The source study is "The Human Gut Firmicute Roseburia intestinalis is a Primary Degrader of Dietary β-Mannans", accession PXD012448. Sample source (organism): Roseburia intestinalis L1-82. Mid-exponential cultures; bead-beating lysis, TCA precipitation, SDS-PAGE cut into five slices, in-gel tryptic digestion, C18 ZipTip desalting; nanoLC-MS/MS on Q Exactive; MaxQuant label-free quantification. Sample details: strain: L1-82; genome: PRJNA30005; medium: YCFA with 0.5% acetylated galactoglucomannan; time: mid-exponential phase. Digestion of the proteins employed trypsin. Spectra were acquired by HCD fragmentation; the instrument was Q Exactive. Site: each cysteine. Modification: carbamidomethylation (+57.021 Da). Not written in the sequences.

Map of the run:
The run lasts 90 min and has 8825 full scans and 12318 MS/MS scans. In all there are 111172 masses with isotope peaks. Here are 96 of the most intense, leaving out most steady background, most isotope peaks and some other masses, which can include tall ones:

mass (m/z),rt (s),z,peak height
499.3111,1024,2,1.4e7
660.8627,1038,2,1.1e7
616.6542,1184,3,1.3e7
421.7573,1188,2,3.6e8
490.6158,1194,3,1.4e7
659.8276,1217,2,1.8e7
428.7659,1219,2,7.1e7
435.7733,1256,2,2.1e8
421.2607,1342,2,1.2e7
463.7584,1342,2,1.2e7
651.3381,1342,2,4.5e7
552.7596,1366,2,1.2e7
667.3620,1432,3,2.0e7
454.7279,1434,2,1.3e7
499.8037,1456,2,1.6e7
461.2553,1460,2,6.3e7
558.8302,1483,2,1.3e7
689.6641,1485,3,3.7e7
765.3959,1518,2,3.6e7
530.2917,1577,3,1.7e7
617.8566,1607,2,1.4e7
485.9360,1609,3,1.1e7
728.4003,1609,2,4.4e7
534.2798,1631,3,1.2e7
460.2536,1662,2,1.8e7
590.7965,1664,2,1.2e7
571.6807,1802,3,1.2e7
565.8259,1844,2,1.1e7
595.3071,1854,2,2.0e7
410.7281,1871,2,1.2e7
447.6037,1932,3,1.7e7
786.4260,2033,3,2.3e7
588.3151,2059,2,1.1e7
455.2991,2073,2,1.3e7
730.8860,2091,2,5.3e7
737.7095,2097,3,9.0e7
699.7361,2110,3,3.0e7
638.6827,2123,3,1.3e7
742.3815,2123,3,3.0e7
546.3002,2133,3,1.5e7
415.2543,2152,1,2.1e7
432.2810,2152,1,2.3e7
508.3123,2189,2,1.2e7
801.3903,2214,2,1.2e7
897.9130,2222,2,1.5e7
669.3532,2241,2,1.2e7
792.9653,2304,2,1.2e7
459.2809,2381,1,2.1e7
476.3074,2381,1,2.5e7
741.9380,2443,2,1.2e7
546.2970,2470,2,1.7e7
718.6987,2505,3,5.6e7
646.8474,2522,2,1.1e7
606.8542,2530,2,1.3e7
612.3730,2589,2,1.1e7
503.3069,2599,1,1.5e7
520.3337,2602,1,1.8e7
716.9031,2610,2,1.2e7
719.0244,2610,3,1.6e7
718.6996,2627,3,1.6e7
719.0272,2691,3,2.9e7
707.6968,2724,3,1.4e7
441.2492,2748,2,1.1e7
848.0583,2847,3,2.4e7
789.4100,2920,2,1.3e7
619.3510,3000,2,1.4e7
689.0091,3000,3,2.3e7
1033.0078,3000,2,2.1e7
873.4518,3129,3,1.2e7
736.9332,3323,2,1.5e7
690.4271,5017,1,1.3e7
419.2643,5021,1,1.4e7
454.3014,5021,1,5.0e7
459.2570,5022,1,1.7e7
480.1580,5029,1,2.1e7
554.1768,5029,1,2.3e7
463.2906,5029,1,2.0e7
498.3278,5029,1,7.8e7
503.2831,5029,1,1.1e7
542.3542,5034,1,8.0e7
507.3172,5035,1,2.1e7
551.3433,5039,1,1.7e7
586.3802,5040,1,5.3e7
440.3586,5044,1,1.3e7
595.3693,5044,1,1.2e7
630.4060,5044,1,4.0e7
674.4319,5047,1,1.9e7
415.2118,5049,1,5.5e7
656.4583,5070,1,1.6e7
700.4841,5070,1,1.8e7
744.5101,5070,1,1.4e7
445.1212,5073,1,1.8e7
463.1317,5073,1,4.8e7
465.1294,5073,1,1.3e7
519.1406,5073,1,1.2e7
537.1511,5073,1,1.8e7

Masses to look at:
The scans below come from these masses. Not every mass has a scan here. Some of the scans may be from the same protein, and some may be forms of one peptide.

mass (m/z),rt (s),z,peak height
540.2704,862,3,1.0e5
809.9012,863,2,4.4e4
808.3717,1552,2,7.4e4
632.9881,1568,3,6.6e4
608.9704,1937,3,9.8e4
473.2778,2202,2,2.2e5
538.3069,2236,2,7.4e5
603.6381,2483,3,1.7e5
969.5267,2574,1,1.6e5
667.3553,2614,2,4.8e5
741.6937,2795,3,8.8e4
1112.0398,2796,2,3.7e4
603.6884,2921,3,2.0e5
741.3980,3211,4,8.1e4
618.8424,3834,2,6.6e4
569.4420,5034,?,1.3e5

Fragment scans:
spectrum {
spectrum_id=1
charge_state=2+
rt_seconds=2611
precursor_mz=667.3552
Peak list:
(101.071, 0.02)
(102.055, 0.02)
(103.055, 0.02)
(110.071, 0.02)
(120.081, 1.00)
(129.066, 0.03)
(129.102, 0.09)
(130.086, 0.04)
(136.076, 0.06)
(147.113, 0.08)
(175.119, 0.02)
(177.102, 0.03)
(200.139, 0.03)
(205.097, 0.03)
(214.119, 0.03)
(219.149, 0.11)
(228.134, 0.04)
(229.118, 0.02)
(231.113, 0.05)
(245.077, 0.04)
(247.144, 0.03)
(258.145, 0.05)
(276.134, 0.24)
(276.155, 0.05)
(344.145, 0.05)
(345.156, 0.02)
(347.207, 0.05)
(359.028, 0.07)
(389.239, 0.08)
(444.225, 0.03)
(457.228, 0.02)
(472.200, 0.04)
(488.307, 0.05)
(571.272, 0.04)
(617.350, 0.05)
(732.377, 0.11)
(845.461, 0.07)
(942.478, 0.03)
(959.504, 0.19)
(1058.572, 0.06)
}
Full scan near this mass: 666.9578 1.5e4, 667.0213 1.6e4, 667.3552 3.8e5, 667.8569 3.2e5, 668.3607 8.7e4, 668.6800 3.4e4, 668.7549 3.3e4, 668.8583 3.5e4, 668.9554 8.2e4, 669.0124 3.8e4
Candidate: AGFVNLDEVLEK, almost certain, 99%
Identified fragments:
immonium F 120.081
b3+ 276.134
y8+ 959.504
y6+ 732.377
int FV-CO 219.149
y1-H2O+ 129.102
y3+ 389.239
y1+ 147.113
y7+ 845.461
y2+ 276.155
int DEV 344.145
y2-H2O+ 258.145
y4+ 488.307
y5+ 617.350
int DE 245.077
int NLDE 472.200
int NL 228.134
y1-NH3+ 130.086
int GF-CO 177.102
int VN 214.119
b2+ 129.066
int GF 205.097
y8-NH3+ 942.478
int FV 247.144
int NL-CO 200.139
int LD 229.118
int LDEV 457.228
a2+ 101.071
immonium E 102.055

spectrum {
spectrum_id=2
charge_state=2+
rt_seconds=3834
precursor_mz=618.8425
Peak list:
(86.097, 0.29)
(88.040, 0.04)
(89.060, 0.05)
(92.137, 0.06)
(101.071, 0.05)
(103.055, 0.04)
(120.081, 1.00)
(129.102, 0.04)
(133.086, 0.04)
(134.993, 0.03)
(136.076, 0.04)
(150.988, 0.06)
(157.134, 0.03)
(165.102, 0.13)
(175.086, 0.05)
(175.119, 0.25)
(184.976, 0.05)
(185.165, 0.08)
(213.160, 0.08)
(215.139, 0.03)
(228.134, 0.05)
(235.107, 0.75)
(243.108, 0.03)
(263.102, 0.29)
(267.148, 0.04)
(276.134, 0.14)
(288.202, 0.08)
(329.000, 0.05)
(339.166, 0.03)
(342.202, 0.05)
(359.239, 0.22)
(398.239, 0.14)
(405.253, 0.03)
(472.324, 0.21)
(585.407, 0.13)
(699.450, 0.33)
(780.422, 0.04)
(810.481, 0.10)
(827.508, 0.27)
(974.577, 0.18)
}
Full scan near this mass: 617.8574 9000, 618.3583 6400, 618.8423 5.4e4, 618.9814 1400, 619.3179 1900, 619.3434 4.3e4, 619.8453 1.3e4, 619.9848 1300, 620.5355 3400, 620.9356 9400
Candidate: DFFQNLLALR, almost certain, 99%
Identified fragments:
immonium F 120.081
a2+ 235.107
y6+ 699.450
immonium L/I 86.097
b2+ 263.102
y7+ 827.508
y1+ 175.119
y3+ 359.239
y4+ 472.324
y8+ 974.577
int FQ 276.134
y5+ 585.407
y7-NH3+ 810.481
y2+ 288.202
int NL 228.134
immonium Q 101.071
a1+ 88.040
int QN 243.108

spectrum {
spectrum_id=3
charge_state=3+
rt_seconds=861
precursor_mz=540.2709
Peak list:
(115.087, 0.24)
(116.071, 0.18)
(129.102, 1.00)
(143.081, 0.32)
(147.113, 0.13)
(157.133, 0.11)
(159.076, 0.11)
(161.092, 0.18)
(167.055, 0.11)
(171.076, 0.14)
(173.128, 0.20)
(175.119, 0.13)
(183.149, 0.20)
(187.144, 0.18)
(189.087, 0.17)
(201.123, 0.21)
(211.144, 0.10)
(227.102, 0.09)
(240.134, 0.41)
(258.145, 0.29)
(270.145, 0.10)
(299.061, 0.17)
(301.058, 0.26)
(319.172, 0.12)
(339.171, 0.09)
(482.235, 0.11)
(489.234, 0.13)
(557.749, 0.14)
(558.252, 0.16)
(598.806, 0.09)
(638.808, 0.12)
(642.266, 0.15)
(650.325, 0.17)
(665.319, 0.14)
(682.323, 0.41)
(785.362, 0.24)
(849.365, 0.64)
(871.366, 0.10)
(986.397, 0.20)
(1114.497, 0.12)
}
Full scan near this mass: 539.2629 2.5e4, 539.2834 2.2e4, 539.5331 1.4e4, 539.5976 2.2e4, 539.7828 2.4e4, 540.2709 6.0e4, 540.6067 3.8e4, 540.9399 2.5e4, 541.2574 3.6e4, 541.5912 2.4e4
Candidate: AAISAVEKPEEAM[Oxidation]EK, almost certain, 99%
Identified fragments:
y1-H2O+ 129.102
y7+ 849.365
y12++ 682.323
b2+ 143.081
y2-H2O+ 258.145
a2+ 115.087
y7-CH4SO+ 785.362
y12-CH4SO++ 650.325
y1+ 147.113
y8++ 489.234
y11++ 638.808
b12++ 598.806
Another precursor seems to contribute: STVTIKDTQCYSGR [z=3] - y1+ 175.119, b2+ 189.087, y3+ 319.172, y4+ 482.235, y5+ 642.266, y7+ 871.366, y8+ 986.397, y9+ 1114.497

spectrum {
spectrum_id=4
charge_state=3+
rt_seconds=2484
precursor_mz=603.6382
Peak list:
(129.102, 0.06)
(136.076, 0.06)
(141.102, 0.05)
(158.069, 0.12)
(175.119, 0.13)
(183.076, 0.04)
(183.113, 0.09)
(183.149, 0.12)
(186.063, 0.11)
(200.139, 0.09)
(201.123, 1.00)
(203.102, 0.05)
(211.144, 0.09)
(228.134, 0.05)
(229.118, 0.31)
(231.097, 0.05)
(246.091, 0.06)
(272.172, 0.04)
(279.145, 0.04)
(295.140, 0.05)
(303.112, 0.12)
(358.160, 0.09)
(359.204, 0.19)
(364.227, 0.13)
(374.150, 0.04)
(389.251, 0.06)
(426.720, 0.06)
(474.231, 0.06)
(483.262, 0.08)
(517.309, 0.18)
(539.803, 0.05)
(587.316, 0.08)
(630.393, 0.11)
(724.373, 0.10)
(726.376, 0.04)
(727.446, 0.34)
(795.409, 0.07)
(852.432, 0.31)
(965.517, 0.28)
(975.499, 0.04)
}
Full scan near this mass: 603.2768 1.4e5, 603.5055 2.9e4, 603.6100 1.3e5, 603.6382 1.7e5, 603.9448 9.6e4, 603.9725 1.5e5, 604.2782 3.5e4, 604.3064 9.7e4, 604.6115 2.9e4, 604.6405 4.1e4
Candidate: DLEAGMNILGAHIDSPR, almost certain, 99%
Identified fragments:
a2+ 201.123
y8+ 852.432
b2+ 229.118
y9+ 965.517
y3+ 359.204
y1+ 175.119
int GMN 303.112
y6+ 724.373
int NI-CO 200.139
b3+ 358.160
y5+ 587.316
y9++ 483.262
y7+ 795.409
int MN 246.091
y4+ 474.231
y8++ 426.720
int NI 228.134
y10++ 539.803
y2+ 272.172
y14++ 726.376
int AGMN 374.150

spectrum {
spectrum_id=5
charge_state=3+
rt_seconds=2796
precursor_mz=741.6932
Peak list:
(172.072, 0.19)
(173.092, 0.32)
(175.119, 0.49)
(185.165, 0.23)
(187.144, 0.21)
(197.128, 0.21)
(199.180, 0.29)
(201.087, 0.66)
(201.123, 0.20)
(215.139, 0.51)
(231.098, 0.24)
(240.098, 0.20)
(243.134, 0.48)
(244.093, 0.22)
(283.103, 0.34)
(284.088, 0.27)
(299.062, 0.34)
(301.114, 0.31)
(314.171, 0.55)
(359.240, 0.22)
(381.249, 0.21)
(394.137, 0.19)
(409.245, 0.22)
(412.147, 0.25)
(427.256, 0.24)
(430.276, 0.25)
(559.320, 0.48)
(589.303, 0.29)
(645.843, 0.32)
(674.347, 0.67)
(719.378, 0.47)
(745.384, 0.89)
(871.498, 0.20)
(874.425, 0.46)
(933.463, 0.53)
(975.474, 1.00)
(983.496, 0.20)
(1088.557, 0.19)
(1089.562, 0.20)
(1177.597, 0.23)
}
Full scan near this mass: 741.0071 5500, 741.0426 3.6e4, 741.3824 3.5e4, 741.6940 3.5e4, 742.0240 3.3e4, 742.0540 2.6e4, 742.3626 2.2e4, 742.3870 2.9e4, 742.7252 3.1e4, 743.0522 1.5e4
Candidate: EALIVDDDYTITEADEAALR, almost certain, 99%
Identified fragments:
y9+ 975.474
y7+ 745.384
y6+ 674.347
b2+ 201.087
b3+ 314.171
int TI 215.139
y1+ 175.119
y5+ 559.320
y8+ 874.425
a2+ 173.092
y4+ 430.276
b4+ 427.256
int TE 231.098
y3+ 359.240
b4-H2O+ 409.245
int TI-CO 187.144
int TI-H2O 197.128
y10+ M+1 1089.562
y10+ 1088.557

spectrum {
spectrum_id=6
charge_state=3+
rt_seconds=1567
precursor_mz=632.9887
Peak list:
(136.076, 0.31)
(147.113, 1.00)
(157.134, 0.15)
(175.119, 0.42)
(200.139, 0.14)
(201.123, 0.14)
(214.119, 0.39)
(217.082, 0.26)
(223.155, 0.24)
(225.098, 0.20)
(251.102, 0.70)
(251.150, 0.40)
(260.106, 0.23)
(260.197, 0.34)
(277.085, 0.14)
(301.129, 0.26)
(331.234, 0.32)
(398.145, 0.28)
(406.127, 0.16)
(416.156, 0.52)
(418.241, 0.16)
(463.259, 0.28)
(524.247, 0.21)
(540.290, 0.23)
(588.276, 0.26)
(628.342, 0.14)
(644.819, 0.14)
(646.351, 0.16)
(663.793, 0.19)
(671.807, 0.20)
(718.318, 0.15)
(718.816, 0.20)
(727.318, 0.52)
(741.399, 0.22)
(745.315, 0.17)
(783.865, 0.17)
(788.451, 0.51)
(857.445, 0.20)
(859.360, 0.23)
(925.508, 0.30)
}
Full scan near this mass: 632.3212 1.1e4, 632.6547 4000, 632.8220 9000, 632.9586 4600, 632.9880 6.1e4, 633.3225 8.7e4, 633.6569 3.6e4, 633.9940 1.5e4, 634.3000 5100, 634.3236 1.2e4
Candidate: DYHSELNLHDTQIAIK, almost certain, 99%
Identified fragments:
y1+ 147.113
a2+ 251.102
b12++ 727.318
b3+ 416.156
y7+ 788.451
int LH 251.150
y2+ 260.197
y3+ 331.234
immonium Y 136.076
y8+ 925.508
b3-H2O+ 398.145
y8++ 463.259
int YH 301.129
int SE 217.082
int LH-CO 223.155
y14+++ 540.290
b7+ 859.360
y13++ 741.399
int HS 225.098
b12-H2O++ M+1 718.816
b6+ 745.315
b13++ 783.865
b12-H2O++ 718.318

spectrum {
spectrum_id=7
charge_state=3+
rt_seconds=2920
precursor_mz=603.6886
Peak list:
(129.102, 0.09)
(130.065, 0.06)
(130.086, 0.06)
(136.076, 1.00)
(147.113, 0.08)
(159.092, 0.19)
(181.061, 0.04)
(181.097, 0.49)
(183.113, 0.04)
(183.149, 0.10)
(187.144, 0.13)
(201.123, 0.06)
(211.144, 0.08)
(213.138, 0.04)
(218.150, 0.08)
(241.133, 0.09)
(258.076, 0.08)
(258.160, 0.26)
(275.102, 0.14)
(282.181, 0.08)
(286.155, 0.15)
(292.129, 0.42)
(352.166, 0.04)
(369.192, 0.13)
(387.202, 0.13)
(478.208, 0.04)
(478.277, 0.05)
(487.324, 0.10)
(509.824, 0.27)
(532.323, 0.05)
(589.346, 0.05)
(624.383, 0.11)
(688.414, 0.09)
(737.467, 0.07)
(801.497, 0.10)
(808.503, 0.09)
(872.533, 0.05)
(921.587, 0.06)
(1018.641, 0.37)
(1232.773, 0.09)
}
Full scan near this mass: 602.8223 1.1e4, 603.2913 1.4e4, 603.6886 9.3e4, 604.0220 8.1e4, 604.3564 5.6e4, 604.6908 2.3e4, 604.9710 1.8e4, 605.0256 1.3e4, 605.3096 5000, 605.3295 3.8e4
Candidate: YQWVTLPLALHGVIAK, almost certain, 99%
Identified fragments:
immonium Y 136.076
b2+ 292.129
y10+ 1018.641
y10++ 509.824
int WV-CO 258.160
immonium W 159.092
int WV 286.155
b2-NH3+ 275.102
int WVT-H2O 369.192
int WVT 387.202
y6+ 624.383
y5+ 487.324
int LP-CO 183.149
y1-H2O+ 129.102
y12+ 1232.773
y8+ 808.503
y1+ 147.113
int LP 211.144
y2+ 218.150
int PLA 282.181
y7+ 737.467
y1-NH3+ 130.086
y2-NH3+ 201.123
y9+ 921.587
int PLALH 532.323
int PLALHG 589.346
b3+ 478.208

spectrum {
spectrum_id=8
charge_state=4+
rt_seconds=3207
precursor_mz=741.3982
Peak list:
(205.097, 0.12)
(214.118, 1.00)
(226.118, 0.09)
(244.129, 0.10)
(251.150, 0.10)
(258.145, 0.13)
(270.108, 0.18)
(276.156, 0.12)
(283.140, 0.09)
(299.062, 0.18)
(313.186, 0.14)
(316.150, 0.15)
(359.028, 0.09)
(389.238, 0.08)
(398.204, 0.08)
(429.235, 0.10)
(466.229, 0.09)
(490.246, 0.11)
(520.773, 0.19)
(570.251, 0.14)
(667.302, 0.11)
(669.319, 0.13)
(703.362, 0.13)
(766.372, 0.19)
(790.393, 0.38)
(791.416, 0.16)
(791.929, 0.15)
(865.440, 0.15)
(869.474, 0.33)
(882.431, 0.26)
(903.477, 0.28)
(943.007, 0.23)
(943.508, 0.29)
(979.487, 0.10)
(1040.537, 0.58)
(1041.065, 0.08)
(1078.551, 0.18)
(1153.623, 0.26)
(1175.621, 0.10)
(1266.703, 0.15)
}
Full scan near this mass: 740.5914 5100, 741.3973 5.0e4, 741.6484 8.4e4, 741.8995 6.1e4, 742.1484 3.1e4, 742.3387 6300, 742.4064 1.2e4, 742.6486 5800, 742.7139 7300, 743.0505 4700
Candidate: VNVGDKPGDPVFGVSDLLIHLSGEQLEK, almost certain, 99%
Identified fragments:
b2+ 214.118
y9+ 1040.537
y7+ 790.393
y16++ 869.474
y17++ M+1 943.508
y8+ 903.477
y10+ 1153.623
b9+ 882.431
y17++ 943.007
y9++ 520.773
int PGD 270.108
b11+ 1078.551
y11+ 1266.703
int SDL 316.150
b3+ 313.186
y2-H2O+ 258.145
y6+ 703.362
int FG 205.097
y2+ 276.156
b10++ 490.246
int SDLL 429.235
b10+ 979.487
y22++ 1175.621
int DK 244.129
int IH 251.150
int PGDPV 466.229
y3+ 389.238
y19++ 1041.065
int GDKP 398.204

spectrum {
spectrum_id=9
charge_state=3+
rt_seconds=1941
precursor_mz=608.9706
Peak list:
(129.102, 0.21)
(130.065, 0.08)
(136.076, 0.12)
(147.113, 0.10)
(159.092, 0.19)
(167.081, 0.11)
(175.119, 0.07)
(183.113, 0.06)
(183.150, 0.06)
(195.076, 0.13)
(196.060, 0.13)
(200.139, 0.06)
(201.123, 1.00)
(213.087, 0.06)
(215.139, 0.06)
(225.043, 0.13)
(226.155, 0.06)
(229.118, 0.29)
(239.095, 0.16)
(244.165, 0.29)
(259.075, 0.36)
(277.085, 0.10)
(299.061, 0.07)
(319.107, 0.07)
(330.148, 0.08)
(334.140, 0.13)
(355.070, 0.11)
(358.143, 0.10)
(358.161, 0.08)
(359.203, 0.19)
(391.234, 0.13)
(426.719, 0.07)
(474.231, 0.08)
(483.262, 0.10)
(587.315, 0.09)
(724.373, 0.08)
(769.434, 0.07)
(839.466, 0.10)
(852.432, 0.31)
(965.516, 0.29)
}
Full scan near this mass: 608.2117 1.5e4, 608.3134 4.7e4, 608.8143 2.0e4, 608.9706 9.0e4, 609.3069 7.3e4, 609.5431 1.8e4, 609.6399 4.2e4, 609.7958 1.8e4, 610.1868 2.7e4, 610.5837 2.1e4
Against scan 4, this peptide measures about 16.00 Da heavier. Recurring here: scan 4's y3+, y4+, y5+, y6+, y8+, y8++, y9+ and y9++.
Candidate: DLEAGM[Oxidation]NILGAHIDSPR, almost certain, 99%
Identified fragments:
a2+ 201.123
y8+ 852.432
y9+ 965.516
b2+ 229.118
y3+ 359.203
y9++ 483.262
y5+ 587.315
b3+ 358.161
y6+ 724.373
y4+ 474.231
y1+ 175.119
int GM[Oxidation]N 319.107
y8++ 426.719

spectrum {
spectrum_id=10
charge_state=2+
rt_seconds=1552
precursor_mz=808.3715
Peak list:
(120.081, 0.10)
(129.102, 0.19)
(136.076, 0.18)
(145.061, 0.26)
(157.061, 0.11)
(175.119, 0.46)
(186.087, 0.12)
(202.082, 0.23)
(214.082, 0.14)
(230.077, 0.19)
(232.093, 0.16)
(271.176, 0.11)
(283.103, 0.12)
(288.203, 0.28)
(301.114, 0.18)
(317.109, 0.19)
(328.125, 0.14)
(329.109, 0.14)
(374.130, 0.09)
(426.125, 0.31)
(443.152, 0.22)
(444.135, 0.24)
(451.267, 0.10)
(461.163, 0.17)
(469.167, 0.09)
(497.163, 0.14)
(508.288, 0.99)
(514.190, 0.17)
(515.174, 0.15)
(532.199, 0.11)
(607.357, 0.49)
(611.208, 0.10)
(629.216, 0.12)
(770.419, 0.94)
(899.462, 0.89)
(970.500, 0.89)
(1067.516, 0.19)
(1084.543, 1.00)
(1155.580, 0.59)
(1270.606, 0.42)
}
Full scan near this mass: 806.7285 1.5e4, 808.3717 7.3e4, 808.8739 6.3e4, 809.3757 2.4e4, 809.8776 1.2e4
Candidate: SGSNDANAEYVGYLR, almost certain, 99%
Identified fragments:
y9+ 1084.543
y4+ 508.288
y6+ 770.419
y8+ 970.500
y7+ 899.462
y10+ 1155.580
y5+ 607.357
y1+ 175.119
y11+ 1270.606
y2+ 288.203
b2+ 145.061
b5-NH3+ 444.135
int SN 202.082
b5-H2O+ 443.152
int ND 230.077
y9-NH3+ 1067.516
int SND 317.109
int NDA 301.114
immonium Y 136.076
b5+ 461.163
b6-H2O+ 514.190
b3+ 232.093
b6-NH3+ 515.174
b4-NH3+ 329.109
b4-H2O+ 328.125
b3-H2O+ 214.082
b7-NH3+ 629.216
int AN 186.087
b6+ 532.199
y2-NH3+ 271.176
y3+ 451.267
int GSND 374.130

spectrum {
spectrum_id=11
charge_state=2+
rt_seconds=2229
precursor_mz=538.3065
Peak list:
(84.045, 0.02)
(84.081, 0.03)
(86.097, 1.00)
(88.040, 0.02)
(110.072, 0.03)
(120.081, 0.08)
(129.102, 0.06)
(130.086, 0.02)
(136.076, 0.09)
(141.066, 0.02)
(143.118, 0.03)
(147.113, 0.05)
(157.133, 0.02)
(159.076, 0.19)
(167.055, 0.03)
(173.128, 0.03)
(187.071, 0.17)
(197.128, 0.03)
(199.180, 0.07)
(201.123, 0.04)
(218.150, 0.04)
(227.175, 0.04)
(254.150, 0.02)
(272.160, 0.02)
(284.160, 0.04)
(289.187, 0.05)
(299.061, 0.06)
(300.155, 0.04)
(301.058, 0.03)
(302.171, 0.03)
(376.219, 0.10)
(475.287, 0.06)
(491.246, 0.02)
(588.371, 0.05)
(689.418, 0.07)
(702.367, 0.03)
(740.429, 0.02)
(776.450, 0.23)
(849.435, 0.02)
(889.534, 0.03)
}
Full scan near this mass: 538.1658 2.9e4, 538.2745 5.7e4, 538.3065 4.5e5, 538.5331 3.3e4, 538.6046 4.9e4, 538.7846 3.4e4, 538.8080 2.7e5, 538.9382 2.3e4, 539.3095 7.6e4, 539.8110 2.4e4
Candidate: DAISTLVSAAK, almost certain, 99%
Identified fragments:
immonium L/I 86.097
y8+ 776.450
a2+ 159.076
b2+ 187.071
y4+ 376.219
y7+ 689.418
y1-H2O+ 129.102
y5+ 475.287
y1+ 147.113
y6+ 588.371
y3+ 289.187
y2-NH3+ 201.123
b3+ 300.155
y2+ 218.150
int IST-H2O 284.160
immonium K-NH3 84.081
y9+ 889.534
int IST 302.171
a3+ 272.160
y1-NH3+ 130.086
a1+ 88.040

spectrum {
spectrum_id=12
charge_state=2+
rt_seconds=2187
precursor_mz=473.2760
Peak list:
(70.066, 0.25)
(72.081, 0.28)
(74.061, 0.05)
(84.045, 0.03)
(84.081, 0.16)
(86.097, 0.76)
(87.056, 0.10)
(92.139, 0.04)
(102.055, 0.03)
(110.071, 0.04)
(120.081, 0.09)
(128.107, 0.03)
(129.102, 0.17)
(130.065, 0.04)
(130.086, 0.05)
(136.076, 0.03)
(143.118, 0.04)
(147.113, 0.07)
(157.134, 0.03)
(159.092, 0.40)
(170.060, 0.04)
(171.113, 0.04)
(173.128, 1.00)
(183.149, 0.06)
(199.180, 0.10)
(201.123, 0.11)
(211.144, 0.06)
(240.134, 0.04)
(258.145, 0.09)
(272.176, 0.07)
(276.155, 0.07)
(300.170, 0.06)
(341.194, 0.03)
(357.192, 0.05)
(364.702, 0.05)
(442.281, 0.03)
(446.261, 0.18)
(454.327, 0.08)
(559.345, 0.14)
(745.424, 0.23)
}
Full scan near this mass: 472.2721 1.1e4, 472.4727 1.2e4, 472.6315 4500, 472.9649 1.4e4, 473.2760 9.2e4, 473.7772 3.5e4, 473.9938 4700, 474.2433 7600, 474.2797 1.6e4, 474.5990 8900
Candidate: SLWLGLEK, almost certain, 99%
Identified fragments:
a2+ 173.128
immonium L/I 86.097
immonium W 159.092
y6+ 745.424
y4+ 446.261
y1-H2O+ 129.102
immonium K-NH3 84.081
y5+ 559.345
b2+ 201.123
y2-H2O+ 258.145
y1+ 147.113
int LW-CO 272.176
y2+ 276.155
int LW 300.170
y6-NH3++ 364.702
y1-NH3+ 130.086
int WLG 357.192
int LG 171.113
int LG-CO 143.118
immonium E 102.055
immonium E-H2O 84.045

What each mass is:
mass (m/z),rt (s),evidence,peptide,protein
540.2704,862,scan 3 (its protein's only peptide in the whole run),AAISAVEKPEEAM[Oxidation]EK,"Preprotein translocase, YajC subunit (A0AAQ2UE90) (rests on one peptide)"
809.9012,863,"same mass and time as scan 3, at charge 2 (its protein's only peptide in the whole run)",AAISAVEKPEEAM[Oxidation]EK,"Preprotein translocase, YajC subunit (A0AAQ2UE90) (rests on one peptide)"
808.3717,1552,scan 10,SGSNDANAEYVGYLR,M18 family aminopeptidase (C7G5E4)
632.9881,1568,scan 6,DYHSELNLHDTQIAIK,asnA
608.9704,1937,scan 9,DLEAGM[Oxidation]NILGAHIDSPR,M18 family aminopeptidase (C7G5E4)
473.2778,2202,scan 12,SLWLGLEK,TIGR00255 family protein (C7G7P8)
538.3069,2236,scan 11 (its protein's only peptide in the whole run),DAISTLVSAAK,YqeY-like protein (C7G8Q4) (rests on one peptide)
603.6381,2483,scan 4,DLEAGMNILGAHIDSPR,M18 family aminopeptidase (C7G5E4)
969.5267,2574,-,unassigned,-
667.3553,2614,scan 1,AGFVNLDEVLEK,M18 family aminopeptidase (C7G5E4)
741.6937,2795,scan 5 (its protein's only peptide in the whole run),EALIVDDDYTITEADEAALR,Head decoration protein D (C7G625) (rests on one peptide)
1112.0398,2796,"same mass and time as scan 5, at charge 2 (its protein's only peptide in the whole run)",EALIVDDDYTITEADEAALR,Head decoration protein D (C7G625) (rests on one peptide)
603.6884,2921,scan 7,YQWVTLPLALHGVIAK,M18 family aminopeptidase (C7G5E4)
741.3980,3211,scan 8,VNVGDKPGDPVFGVSDLLIHLSGEQLEK,M18 family aminopeptidase (C7G5E4)
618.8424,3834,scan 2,DFFQNLLALR,asnA
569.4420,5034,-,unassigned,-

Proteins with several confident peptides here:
- Scans 1, 4, 7, 8, 9 and 10: 5 peptides of M18 family aminopeptidase (ROSINTL182_05102, C7G5E4). These scans cover residues 56-67, 95-111, 139-154, 162-189 and 385-399 of its 472 residues.
- Scans 2 and 6: 2 peptides of Aspartate--ammonia ligase (asnA, A0AAQ2Z8E3). These scans cover residues 9-24 and 28-37 of its 336 residues.